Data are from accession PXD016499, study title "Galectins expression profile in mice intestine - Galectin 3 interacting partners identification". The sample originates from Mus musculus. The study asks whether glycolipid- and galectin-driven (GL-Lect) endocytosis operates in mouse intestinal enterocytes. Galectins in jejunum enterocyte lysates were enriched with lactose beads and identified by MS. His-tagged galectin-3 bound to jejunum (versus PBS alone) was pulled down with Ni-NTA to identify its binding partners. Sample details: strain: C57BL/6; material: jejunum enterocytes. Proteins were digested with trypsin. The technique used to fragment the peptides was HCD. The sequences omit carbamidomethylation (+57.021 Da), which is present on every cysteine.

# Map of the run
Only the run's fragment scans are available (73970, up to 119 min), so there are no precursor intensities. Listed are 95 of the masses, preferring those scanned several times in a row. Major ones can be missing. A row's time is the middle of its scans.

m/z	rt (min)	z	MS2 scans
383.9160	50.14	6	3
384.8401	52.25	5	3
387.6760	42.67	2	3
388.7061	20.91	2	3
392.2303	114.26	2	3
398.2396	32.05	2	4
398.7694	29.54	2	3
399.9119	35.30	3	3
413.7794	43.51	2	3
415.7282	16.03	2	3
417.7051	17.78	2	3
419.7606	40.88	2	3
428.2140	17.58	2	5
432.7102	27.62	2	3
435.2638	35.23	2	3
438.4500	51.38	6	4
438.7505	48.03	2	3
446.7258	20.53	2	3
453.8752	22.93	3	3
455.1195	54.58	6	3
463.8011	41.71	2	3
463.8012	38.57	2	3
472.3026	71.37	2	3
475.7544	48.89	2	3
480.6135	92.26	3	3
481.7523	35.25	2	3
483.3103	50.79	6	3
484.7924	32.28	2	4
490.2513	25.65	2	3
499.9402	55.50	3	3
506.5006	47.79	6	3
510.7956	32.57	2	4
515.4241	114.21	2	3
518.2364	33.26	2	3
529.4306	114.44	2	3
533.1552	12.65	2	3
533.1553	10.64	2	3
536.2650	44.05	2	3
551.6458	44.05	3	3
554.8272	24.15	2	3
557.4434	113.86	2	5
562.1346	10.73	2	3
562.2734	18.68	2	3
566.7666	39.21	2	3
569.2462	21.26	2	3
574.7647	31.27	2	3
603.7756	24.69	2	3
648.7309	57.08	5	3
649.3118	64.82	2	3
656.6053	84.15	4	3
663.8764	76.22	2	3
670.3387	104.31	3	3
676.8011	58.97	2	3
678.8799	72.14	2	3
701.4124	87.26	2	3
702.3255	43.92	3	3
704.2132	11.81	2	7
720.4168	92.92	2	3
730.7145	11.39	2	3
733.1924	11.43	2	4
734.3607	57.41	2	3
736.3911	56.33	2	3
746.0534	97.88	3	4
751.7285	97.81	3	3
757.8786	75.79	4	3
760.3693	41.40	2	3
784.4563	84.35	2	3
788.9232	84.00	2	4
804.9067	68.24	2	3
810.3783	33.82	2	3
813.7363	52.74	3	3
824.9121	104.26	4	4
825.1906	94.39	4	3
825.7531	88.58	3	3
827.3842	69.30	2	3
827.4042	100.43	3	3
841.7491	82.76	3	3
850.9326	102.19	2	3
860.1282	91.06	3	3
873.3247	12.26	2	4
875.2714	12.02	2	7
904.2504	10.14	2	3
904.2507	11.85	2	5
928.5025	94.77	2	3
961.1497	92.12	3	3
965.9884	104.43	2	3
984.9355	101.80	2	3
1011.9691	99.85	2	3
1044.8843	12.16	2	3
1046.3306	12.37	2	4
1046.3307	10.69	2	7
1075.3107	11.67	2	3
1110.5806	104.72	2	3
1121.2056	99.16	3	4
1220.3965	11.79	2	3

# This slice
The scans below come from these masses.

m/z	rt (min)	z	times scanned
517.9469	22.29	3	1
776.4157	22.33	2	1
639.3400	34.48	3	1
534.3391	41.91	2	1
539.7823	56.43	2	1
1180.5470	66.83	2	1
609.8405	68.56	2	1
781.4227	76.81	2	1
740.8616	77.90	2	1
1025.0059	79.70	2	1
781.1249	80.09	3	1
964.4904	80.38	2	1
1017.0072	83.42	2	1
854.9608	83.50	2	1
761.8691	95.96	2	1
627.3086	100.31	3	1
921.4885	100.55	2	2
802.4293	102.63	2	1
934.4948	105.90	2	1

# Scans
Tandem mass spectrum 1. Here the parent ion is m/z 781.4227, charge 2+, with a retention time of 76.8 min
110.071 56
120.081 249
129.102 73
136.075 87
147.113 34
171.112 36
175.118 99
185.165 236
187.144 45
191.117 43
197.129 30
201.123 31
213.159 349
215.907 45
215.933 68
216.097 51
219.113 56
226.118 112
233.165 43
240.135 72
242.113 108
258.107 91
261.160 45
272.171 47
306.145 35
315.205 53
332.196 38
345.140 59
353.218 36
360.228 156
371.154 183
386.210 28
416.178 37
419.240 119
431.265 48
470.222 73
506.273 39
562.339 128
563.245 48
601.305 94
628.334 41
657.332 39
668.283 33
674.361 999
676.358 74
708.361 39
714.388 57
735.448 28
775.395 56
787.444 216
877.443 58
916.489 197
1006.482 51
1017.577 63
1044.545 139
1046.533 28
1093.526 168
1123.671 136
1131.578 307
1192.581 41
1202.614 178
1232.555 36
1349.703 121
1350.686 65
Annotation: 175.118: y1, 419.240: y3, 506.273: y4, 674.361: y6, 787.444: y7, 916.489: y8, 1044.545: y9, 1131.578: y10, 1202.614: y11, 213.159: b2, 360.228: b3, 431.265: b4, 775.395: b7, 657.332: y6-NH3, 185.165: a2, 191.117: FA-CO internal, 216.097: SQ internal, 219.113: FA internal, 233.165: LF-CO internal, 258.107: QE internal, 261.160: LF internal, 306.145: FAS internal, 332.196: LFA internal, 345.140: SQE internal, 416.178: ASQE internal, 120.081: Imm-F
Shortlist:
- VLFASQEIPASPFR (99%)

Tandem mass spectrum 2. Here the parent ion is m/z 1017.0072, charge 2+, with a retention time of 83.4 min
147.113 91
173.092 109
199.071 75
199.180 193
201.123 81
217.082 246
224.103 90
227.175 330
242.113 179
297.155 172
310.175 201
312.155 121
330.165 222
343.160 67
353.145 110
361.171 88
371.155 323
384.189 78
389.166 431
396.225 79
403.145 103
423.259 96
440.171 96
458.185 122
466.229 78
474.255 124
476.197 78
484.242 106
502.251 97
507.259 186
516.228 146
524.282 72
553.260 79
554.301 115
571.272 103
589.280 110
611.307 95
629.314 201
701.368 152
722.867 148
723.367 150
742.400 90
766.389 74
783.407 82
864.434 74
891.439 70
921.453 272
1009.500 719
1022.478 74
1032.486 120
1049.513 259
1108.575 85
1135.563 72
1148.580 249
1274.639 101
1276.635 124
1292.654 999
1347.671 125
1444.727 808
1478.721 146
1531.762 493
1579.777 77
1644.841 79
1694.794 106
Annotation: 147.113: y1, 310.175: y2, 423.259: y3, 554.301: y4, 701.368: y5, 864.434: y6, 921.453: y7, 1049.513: y8, 1148.580: y9, 1276.635: y10, 1347.671: y11, 1444.727: y12, 722.867: y12^2, 1531.762: y13, 766.389: y13^2, 1644.841: y14, 173.092: b2, 389.166: b4, 502.251: b5, 589.280: b6, 1032.486: y8-NH3, 242.113: b3-H2O, 371.155: b4-H2O, 484.242: b5-H2O, 571.272: b6-H2O, 361.171: a4, 474.255: a5, 199.071: SE-H2O internal, 201.123: IS internal, 217.082: SE internal, 297.155: PAQ internal, 312.155: SEI-H2O internal, 330.165: SEI internal, 384.189: SPAQ internal, 396.225: PAQV internal, 524.282: PAQVQ internal, 723.367: y12^2 isotope
Shortlist:
- ATSEISPAQVQGYFMLYK (99%)
Another precursor seems to contribute: ILIDTGEPSVPEYISCLK/2 at m/z 1017.53, with 227.175: b2, 507.259: y4, 742.400: b7, 783.407: y6, 1009.500: y8, 1108.575: y9, 1292.654: y11, 1478.721: y13, 1694.794: y15

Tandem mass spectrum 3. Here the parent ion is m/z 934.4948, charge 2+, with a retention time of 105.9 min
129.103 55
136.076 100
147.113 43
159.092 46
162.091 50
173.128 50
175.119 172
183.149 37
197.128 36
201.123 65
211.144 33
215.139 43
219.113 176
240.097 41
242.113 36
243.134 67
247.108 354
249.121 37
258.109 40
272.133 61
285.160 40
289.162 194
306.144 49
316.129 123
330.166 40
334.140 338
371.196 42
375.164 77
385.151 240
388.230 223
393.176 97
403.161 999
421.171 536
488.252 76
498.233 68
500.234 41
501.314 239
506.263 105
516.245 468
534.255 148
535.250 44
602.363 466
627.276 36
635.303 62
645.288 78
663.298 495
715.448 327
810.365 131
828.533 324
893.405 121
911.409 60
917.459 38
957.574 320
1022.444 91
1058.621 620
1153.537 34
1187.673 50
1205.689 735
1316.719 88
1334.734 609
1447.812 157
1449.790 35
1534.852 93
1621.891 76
Annotation: 175.119: y1, 289.162: y2, 388.230: y3, 501.314: y4, 602.363: y5, 715.448: y6, 828.533: y7, 957.574: y8, 1058.621: y9, 1205.689: y10, 1334.734: y11, 1447.812: y12, 1534.852: y13, 1621.891: y14, 247.108: b2, 334.140: b3, 421.171: b4, 534.255: b5, 663.298: b6, 810.365: b7, 911.409: b8, 1153.537: b10, 272.133: y2-NH3, 1187.673: y10-H2O, 1316.719: y11-H2O, 316.129: b3-H2O, 403.161: b4-H2O, 516.245: b5-H2O, 645.288: b6-H2O, 893.405: b8-H2O, 1022.444: b9-H2O, 162.091: a1, 219.113: a2, 306.144: a3, 393.176: a4, 506.263: a5, 635.303: a6, 173.128: SL-CO internal, 197.128: LT-H2O internal, 201.123: SL internal, 215.139: LT internal, 243.134: LE internal, 249.121: FT internal, 330.166: SLE internal, 136.076: Imm-Y
Shortlist:
- (+26.02)-YGSSLEFTELLTLVNR (90%)

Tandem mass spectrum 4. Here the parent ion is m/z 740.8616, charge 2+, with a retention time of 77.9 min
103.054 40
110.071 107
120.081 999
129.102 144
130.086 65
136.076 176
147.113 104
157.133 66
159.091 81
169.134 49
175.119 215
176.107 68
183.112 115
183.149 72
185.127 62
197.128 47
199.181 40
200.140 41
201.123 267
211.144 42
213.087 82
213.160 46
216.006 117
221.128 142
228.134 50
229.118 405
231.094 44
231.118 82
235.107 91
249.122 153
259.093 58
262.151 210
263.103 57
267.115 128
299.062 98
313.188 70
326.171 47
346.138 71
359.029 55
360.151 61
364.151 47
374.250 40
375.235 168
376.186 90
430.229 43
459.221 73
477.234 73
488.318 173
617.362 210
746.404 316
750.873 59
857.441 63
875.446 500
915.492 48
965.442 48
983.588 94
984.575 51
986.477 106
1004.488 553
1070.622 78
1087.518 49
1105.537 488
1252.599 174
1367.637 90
Annotation: 175.119: y1, 262.151: y2, 375.235: y3, 488.318: y4, 617.362: y5, 746.404: y6, 875.446: y7, 1004.488: y8, 1105.537: y9, 1252.599: y10, 1367.637: y11, 229.118: b2, 376.186: b3, 477.234: b4, 857.441: y7-H2O, 986.477: y8-H2O, 1087.518: y9-H2O, 459.221: b4-H2O, 201.123: a2, 221.128: FT-CO internal, 235.107: DF-CO internal, 249.122: FT internal, 259.093: EE internal, 263.103: DF internal, 346.138: DFT-H2O internal, 364.151: DFT internal, 120.081: Imm-F
Shortlist:
- LDFTEEEELLSR (99%)

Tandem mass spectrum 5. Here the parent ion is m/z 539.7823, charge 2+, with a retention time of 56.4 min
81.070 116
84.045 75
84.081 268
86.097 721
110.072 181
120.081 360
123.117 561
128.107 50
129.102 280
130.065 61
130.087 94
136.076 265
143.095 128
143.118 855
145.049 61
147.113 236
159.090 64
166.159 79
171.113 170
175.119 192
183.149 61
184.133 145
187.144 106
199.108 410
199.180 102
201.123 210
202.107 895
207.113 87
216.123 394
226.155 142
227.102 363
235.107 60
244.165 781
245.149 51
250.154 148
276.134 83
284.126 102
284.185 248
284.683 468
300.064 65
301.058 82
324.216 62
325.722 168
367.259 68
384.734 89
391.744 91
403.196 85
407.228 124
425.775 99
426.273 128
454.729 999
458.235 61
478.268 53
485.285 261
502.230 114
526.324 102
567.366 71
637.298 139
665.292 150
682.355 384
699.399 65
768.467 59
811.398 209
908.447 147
Annotation: 147.113: y1, 244.165: y2, 407.228: y3, 478.268: y4, 682.355: y6, 811.398: y7, 908.447: y8, 454.729: y8^2, 171.113: b2, 129.102: y1-H2O, 130.087: y1-NH3, 226.155: y2-H2O, 250.154: b3-H2O, 143.118: a2, 199.108: PE-CO internal, 207.113: AY-CO internal, 227.102: PE internal, 235.107: AY internal, 276.134: GFA internal, 284.126: PEG internal, 502.230: PEGFA internal, 665.292: PEGFAY internal, 84.045: Imm-E-H2O, 84.081: Imm-K-NH3, 86.097: Imm-L/I, 120.081: Imm-F, 136.076: Imm-Y
Shortlist:
- GLPEGFAYPK (99%)

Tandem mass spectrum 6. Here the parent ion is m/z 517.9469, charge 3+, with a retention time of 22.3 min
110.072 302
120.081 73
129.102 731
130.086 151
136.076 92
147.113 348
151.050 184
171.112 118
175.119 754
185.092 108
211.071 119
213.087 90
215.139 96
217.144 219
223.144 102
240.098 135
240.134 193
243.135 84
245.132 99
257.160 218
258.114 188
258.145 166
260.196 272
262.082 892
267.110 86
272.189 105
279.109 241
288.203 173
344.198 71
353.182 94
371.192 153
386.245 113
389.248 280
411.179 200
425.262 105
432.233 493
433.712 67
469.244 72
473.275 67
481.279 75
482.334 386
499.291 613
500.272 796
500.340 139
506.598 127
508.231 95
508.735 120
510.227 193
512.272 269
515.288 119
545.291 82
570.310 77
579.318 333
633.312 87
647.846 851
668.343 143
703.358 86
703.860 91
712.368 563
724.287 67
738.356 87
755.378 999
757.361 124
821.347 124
Annotation: 175.119: y1, 272.189: y4^2, 386.245: y6^2, 515.288: y8^2, 579.318: y9^2, 647.846: y10^2, 432.233: y10^3, 712.368: y11^2, 258.145: b2, 570.310: y9-H2O^2, 703.358: y11-H2O^2, 703.860: y11-NH3^2, 240.134: b2-H2O, 512.272: precursor-NH3^3, 110.072: Imm-H
Shortlist:
- KEHQEEVEVLRR (99%)

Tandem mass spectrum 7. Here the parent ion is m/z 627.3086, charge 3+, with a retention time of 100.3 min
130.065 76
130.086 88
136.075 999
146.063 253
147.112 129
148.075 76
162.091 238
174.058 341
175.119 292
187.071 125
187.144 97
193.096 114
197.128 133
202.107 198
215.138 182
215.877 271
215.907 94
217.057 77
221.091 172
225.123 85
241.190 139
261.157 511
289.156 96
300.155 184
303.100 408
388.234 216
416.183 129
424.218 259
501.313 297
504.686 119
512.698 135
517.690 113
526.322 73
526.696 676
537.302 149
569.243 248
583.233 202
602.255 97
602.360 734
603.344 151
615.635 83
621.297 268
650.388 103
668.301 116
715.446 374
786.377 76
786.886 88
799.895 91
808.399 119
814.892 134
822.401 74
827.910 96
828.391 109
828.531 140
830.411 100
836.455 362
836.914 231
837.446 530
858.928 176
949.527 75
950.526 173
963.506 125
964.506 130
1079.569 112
Relative to scan 3, the neutral mass is about 11.93 Da heavier. The peaks in common include scan 3's y1, y3, y4, y5, y6 and y7.
Annotation: 175.119: y1, 388.234: y3, 501.313: y4, 602.360: y5, 715.446: y6, 828.531: y7, 603.344: y10^2, 786.886: y13^2, 830.411: y14^2, 858.928: y15^2, 221.091: b2, 193.096: a2, 621.297: precursor-H2O^3, 136.075: Imm-Y
Shortlist:
- YGSSLEFTELLTLVNR, carrying a calcium ion in place of two protons (+37.947 Da) at an undetermined site (90%)

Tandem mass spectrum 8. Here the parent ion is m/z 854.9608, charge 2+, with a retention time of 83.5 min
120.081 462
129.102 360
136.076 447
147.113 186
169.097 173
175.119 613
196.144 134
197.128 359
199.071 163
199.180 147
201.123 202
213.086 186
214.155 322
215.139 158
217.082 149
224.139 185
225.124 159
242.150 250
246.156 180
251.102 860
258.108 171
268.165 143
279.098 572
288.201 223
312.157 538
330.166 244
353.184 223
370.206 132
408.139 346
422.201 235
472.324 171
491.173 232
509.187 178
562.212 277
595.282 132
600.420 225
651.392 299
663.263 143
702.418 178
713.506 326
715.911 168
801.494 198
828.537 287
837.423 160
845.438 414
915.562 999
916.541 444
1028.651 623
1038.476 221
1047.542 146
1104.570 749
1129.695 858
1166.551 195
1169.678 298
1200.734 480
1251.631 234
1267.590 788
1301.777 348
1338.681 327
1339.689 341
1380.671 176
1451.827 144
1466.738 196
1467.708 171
Annotation: 175.119: y1, 288.201: y2, 472.324: y4, 600.420: y5, 713.506: y6, 828.537: y7, 915.562: y8, 1028.651: y9, 1129.695: y10, 1200.734: y11, 1301.777: y12, 651.392: y12^2, 715.911: y13^2, 279.098: b2, 408.139: b3, 509.187: b4, 491.173: b4-H2O, 562.212: b5-H2O, 663.263: b6-H2O, 251.102: a2, 197.128: TL-H2O internal, 201.123: LS internal, 215.139: TL internal, 136.076: Imm-Y
Shortlist:
- DYETATLSDIKALIR (99%)

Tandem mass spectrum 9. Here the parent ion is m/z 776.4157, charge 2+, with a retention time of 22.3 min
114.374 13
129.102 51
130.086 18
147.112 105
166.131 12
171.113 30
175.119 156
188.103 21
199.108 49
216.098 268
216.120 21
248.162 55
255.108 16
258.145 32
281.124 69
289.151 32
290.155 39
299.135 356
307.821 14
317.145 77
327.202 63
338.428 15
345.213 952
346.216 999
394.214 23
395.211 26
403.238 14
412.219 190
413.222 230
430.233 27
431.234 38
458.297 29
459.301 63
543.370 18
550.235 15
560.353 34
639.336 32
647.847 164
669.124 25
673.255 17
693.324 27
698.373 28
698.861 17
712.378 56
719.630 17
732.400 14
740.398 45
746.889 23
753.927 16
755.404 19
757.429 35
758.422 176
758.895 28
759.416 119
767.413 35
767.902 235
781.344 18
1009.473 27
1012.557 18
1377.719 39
Same neutral mass as scan 6, in a different charge state and at about the same time. Recurring here: that scan's b2, y1, y10^2 and y11^2.
Annotation: 175.119: y1, 543.370: y4, 647.847: y10^2, 712.378: y11^2, 258.145: b2, 395.211: b3, 781.344: b6, 1009.473: b8, 1377.719: b11, 1012.557: y8-NH3, 639.336: y10-NH3^2, 767.413: precursor-H2O^2, 767.902: precursor-NH3^2
Shortlist:
- KEHQEEVEVLRR (99%)

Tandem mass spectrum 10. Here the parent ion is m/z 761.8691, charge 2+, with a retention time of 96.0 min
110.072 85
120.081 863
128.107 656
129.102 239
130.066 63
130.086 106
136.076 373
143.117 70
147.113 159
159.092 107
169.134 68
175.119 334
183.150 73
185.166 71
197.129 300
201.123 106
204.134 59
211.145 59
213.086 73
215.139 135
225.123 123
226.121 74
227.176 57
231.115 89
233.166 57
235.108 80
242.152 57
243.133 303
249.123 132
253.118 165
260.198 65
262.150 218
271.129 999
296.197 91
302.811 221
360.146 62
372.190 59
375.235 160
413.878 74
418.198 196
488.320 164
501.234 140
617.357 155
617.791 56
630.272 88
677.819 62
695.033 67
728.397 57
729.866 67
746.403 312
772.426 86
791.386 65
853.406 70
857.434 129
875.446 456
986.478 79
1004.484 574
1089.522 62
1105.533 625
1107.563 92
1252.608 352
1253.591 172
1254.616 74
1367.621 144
Relative to scan 4, this peptide measures about 42.02 Da heavier. Recurring here: that scan's y4, y5, y6, y7, y8, y9, y10 and y11. Shifted by that mass: that scan's b2 to 271.129, b3 to 418.198.
Annotation: 175.119: y1, 262.150: y2, 375.235: y3, 488.320: y4, 617.357: y5, 746.403: y6, 875.446: y7, 1004.484: y8, 1105.533: y9, 1252.608: y10, 1367.621: y11, 271.129: b2, 418.198: b3, 728.397: y6-H2O, 857.434: y7-H2O, 986.478: y8-H2O, 617.791: y10-H2O^2, 253.118: b2-H2O, 501.234: b4-H2O, 630.272: b5-H2O, 128.107: a1, 243.133: a2, 201.123: LS internal, 227.176: LL internal, 231.115: FT-H2O internal, 249.123: FT internal, 120.081: Imm-F
Shortlist:
- (+42.01)-LDFTEEEELLSR (90%)

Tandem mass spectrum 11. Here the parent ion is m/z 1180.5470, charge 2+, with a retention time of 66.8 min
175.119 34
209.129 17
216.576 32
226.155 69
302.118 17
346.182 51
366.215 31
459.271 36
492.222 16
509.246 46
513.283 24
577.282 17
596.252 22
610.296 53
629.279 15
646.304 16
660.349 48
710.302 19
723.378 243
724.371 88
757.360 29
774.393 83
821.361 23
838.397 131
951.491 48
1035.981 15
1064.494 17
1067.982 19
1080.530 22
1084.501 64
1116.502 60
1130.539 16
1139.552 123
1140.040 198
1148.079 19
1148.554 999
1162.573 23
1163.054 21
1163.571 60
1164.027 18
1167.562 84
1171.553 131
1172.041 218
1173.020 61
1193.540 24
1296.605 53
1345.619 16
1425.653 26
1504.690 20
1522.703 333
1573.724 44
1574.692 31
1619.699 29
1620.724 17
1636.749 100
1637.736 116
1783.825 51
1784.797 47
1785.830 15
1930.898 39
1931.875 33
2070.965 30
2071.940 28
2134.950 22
Annotation: 175.119: y1, 346.182: y3, 509.246: y4, 610.296: y5, 723.378: y6, 951.491: y8, 1080.530: y9, 1167.562: y10, 1296.605: y11, 1425.653: y12, 1636.749: y14, 1783.825: y15, 1930.898: y16, 2134.950: y18, 1067.982: y18^2, 1116.502: y19^2, 226.155: b2, 577.282: b5, 838.397: b7, 1064.494: b9, 1193.540: b10, 1522.703: b13, 1637.736: b14, 2071.940: b18, 492.222: y4-NH3, 1035.981: y18-CH4SO^2, 209.129: b2-NH3, 366.215: b4-CH4SO, 513.283: b5-CH4SO, 660.349: b6-CH4SO, 774.393: b7-CH4SO, 821.361: b7-NH3, 1504.690: b13-H2O, 1573.724: b14-CH4SO, 1619.699: b14-H2O, 1084.501: b19-H2O^2, 1148.554: precursor-CH4SO^2, 1171.553: precursor-H2O^2, 1172.041: precursor-NH3^2, 302.118: PGM(+15.99) internal, 596.252: PGM(+15.99)FF internal, 710.302: PGM(+15.99)FFN internal
Shortlist:
- KPGM(+15.99)FFNPEESELDLTYGNR (99%)

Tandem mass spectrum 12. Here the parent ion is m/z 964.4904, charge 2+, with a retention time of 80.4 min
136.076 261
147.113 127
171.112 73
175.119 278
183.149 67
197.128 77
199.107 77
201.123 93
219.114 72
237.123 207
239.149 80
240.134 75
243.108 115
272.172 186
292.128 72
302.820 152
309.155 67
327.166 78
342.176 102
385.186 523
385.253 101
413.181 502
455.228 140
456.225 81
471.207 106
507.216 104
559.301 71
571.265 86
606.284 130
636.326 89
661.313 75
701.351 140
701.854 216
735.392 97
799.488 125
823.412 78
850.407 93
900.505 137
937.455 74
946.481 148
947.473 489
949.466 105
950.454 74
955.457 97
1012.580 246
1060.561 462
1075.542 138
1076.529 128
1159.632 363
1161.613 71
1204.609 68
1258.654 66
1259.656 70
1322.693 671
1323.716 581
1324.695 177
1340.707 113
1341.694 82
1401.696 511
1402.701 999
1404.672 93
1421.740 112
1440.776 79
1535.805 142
Annotation: 175.119: y1, 272.172: y2, 385.253: y3, 799.488: y7, 1060.561: y9, 1159.632: y10, 1322.693: y11, 1421.740: y12, 1535.805: y13, 507.216: b4, 606.284: b5, 850.407: b7-H2O, 237.123: a2, 342.176: QNV internal, 136.076: Imm-Y
Shortlist:
- TYQNVYVCTGPLFLPR (99%)

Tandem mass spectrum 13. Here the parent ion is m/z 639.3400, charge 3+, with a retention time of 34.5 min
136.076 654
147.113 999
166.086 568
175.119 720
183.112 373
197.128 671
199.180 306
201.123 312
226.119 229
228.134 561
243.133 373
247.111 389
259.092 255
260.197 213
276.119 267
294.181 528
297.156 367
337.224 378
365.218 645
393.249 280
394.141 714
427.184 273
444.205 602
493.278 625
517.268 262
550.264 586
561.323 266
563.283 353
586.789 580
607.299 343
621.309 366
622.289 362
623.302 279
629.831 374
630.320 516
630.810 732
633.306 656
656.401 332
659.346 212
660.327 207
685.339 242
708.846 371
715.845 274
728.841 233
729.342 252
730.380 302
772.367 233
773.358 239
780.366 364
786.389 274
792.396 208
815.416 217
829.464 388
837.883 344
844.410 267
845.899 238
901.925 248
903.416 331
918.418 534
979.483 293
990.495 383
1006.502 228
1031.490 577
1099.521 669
Annotation: 147.113: y1, 656.401: y6, 815.416: b7, 630.810: b11^2, 201.123: y2-NH3, 622.289: b11-NH3^2, 199.180: a2
Shortlist:
- ILEAHHNVAQM(+15.99)PLVEAK (60%)

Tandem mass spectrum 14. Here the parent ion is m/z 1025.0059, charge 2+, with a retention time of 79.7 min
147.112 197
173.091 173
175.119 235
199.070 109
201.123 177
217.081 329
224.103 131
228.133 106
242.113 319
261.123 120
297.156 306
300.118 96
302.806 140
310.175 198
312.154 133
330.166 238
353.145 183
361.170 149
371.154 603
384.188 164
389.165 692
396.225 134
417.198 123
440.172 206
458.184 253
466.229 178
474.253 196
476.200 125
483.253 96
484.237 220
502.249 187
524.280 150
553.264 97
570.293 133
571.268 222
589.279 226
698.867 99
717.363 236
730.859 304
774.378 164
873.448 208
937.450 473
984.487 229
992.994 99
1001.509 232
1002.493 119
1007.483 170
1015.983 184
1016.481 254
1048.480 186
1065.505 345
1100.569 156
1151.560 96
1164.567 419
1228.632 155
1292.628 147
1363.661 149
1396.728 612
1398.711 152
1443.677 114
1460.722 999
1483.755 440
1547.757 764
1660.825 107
Compared with scan 2, this peptide measures about 16.00 Da heavier. The peaks in common include that scan's b2, b4, b5, b6, y1 and y2. Shifted by that mass: that scan's y4 to 570.293, y5 to 717.363, y7 to 937.450, y8 to 1065.505, y9 to 1164.567.
Annotation: 147.112: y1, 310.175: y2, 570.293: y4, 717.363: y5, 937.450: y7, 1065.505: y8, 1164.567: y9, 1292.628: y10, 1363.661: y11, 1460.722: y12, 730.859: y12^2, 1547.757: y13, 774.378: y13^2, 1660.825: y14, 173.091: b2, 389.165: b4, 502.249: b5, 589.279: b6, 984.487: b10, 553.264: y4-NH3, 873.448: y7-CH4SO, 1001.509: y8-CH4SO, 1048.480: y8-NH3, 1100.569: y9-CH4SO, 1228.632: y10-CH4SO, 1396.728: y12-CH4SO, 1443.677: y12-NH3, 698.867: y12-CH4SO^2, 1483.755: y13-CH4SO, 242.113: b3-H2O, 371.154: b4-H2O, 484.237: b5-H2O, 571.268: b6-H2O, 1151.560: b12-H2O, 361.170: a4, 474.253: a5, 992.994: precursor-CH4SO^2, 1015.983: precursor-H2O^2, 1016.481: precursor-NH3^2, 199.070: SE-H2O internal, 201.123: IS internal, 217.081: SE internal, 228.133: QV internal, 261.123: M(+15.99)L internal, 297.156: PAQ internal, 312.154: SEI-H2O internal, 330.166: SEI internal, 384.188: SPAQ internal, 396.225: PAQV internal, 417.198: SEIS internal, 524.280: PAQVQ internal
Shortlist:
- ATSEISPAQVQGYFM(+15.99)LYK (99%)

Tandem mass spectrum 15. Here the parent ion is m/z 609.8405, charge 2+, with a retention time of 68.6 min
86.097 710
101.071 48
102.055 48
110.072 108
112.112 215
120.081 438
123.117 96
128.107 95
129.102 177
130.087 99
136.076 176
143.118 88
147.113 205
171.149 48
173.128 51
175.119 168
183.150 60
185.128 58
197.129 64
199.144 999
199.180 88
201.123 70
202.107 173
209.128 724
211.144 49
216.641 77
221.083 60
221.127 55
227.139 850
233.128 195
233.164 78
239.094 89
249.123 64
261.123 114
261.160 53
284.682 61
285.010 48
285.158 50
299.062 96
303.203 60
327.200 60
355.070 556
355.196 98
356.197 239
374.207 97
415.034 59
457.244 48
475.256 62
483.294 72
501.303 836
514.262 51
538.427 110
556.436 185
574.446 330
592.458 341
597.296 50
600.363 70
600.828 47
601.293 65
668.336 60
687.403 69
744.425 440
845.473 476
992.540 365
Annotation: 147.113: y1, 303.203: y3, 501.303: y5, 687.403: y7, 744.425: y8, 845.473: y9, 992.540: y10, 227.139: b2, 374.207: b3, 475.256: b4, 129.102: y1-H2O, 130.087: y1-NH3, 483.294: y5-H2O, 209.128: b2-H2O, 356.197: b3-H2O, 457.244: b4-H2O, 514.262: b5-H2O, 601.293: b6-H2O, 112.112: a1, 199.144: a2, 197.129: VP internal, 221.127: FT-CO internal, 249.123: FT internal, 355.196: VPTG internal, 86.097: Imm-L/I, 120.081: Imm-F
Shortlist:
- (+26.02)-ISFTGSVPTGVK (85%)

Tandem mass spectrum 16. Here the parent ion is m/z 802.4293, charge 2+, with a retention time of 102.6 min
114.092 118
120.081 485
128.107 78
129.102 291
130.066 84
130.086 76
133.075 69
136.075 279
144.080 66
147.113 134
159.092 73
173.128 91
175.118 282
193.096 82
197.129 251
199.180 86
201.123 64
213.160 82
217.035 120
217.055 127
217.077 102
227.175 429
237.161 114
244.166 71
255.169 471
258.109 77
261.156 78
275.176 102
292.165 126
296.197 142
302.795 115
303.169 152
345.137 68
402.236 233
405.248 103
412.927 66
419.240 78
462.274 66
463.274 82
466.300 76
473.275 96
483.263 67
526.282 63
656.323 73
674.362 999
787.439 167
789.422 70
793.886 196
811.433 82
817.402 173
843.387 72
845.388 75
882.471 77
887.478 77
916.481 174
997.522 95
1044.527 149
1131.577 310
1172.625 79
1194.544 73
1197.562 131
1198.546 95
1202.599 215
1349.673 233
Against scan 1, this peptide measures about 42.01 Da heavier. Shared peaks include scan 1's y1, y3, y6, y7, y8, y9, y10 and y11. Moved by the same mass: that scan's b2 to 255.169, b3 to 402.236, b4 to 473.275, b7 to 817.402.
Annotation: 175.118: y1, 419.240: y3, 674.362: y6, 787.439: y7, 916.481: y8, 1044.527: y9, 1131.577: y10, 1202.599: y11, 1349.673: y12, 255.169: b2, 402.236: b3, 473.275: b4, 817.402: b7, 237.161: b2-H2O, 114.092: a1, 227.175: a2, 258.109: QE internal, 261.156: LF internal, 345.137: SQE internal, 120.081: Imm-F
Shortlist:
- (+42.01)-VLFASQEIPASPFR (80%)

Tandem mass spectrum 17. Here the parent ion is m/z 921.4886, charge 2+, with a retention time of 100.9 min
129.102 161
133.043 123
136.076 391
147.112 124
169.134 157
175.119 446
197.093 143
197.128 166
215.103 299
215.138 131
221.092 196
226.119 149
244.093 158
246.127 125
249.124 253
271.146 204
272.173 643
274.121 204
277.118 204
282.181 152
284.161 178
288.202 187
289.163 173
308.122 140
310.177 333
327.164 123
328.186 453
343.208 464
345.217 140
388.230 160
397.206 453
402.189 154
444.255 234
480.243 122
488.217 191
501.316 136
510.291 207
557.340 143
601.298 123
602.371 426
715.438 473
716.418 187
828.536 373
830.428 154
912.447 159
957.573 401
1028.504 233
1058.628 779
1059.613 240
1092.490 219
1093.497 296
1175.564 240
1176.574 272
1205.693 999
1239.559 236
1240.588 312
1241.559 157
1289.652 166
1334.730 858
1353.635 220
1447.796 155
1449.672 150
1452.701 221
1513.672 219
Compared with scan 3, this peptide measures about 26.01 Da lighter. The peaks in common include scan 3's y5, y6, y7, y8, y9, y10, y11 and y12. Shifted by that mass: that scan's b2 to 221.092, b3 to 308.122.
Annotation: 175.119: y1, 289.163: y2, 388.230: y3, 501.316: y4, 602.371: y5, 715.438: y6, 828.536: y7, 957.573: y8, 1058.628: y9, 1205.693: y10, 1334.730: y11, 1447.796: y12, 221.092: b2, 308.122: b3, 1240.588: b11, 136.076: Imm-Y
Shortlist:
- YGSSLEFTELLTLVNR (99%)

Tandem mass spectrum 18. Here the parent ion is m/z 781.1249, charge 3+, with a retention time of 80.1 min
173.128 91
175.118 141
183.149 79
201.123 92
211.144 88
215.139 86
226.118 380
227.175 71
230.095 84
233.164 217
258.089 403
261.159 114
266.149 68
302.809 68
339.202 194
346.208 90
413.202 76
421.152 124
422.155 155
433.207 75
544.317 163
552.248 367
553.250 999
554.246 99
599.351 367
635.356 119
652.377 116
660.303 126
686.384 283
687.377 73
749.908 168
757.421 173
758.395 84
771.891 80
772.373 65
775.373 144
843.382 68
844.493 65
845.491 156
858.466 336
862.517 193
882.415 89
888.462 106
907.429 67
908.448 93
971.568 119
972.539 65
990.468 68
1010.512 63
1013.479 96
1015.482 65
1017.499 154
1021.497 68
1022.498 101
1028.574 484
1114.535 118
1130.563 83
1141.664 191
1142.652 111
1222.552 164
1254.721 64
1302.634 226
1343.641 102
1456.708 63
Annotation: 346.208: y4, 599.351: y7, 686.384: y8, 757.421: y9, 858.466: y10, 1028.574: y12, 1141.664: y13, 845.491: y18^2, 652.377: b6, 862.517: b8, 544.317: b10^2, 201.123: y2-NH3, 226.118: b4-NH3^2, 635.356: b6-NH3, 339.202: LPQ internal
Shortlist:
- QNKPAIPLPQILGLTASPGVGAAK (90%)

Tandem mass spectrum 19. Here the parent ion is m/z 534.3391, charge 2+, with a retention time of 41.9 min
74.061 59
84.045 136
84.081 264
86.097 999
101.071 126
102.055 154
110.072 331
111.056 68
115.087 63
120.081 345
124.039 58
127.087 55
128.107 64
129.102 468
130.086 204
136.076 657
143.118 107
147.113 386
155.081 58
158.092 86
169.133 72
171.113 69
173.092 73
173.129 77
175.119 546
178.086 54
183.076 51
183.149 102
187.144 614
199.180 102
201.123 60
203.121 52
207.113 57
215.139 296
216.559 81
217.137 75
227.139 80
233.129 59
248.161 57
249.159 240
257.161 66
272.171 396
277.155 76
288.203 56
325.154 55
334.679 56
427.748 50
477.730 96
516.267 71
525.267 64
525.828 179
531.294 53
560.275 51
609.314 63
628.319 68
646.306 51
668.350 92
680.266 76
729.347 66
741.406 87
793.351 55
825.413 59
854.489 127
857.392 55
Annotation: nothing assigned
Shortlist: unassigned

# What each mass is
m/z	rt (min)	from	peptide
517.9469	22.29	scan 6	KEHQEEVEVLRR
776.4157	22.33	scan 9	KEHQEEVEVLRR
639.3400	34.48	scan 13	ILEAHHNVAQM(+15.99)PLVEAK (uncertain)
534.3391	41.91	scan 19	unlabelled
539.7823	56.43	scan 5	GLPEGFAYPK
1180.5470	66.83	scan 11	KPGM(+15.99)FFNPEESELDLTYGNR
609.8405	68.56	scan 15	(+26.02)-ISFTGSVPTGVK
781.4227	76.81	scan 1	VLFASQEIPASPFR
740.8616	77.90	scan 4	LDFTEEEELLSR
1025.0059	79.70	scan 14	ATSEISPAQVQGYFM(+15.99)LYK
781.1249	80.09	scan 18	QNKPAIPLPQILGLTASPGVGAAK
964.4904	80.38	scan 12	TYQNVYVCTGPLFLPR
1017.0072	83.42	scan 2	ATSEISPAQVQGYFMLYK
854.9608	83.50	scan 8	DYETATLSDIKALIR
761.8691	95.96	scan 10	(+42.01)-LDFTEEEELLSR
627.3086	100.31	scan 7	YGSSLEFTELLTLVNR and a calcium ion in place of two protons (+37.947 Da), position not fixed by the fragments
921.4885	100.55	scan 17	YGSSLEFTELLTLVNR
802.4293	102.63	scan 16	(+42.01)-VLFASQEIPASPFR (uncertain)
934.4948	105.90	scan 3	(+26.02)-YGSSLEFTELLTLVNR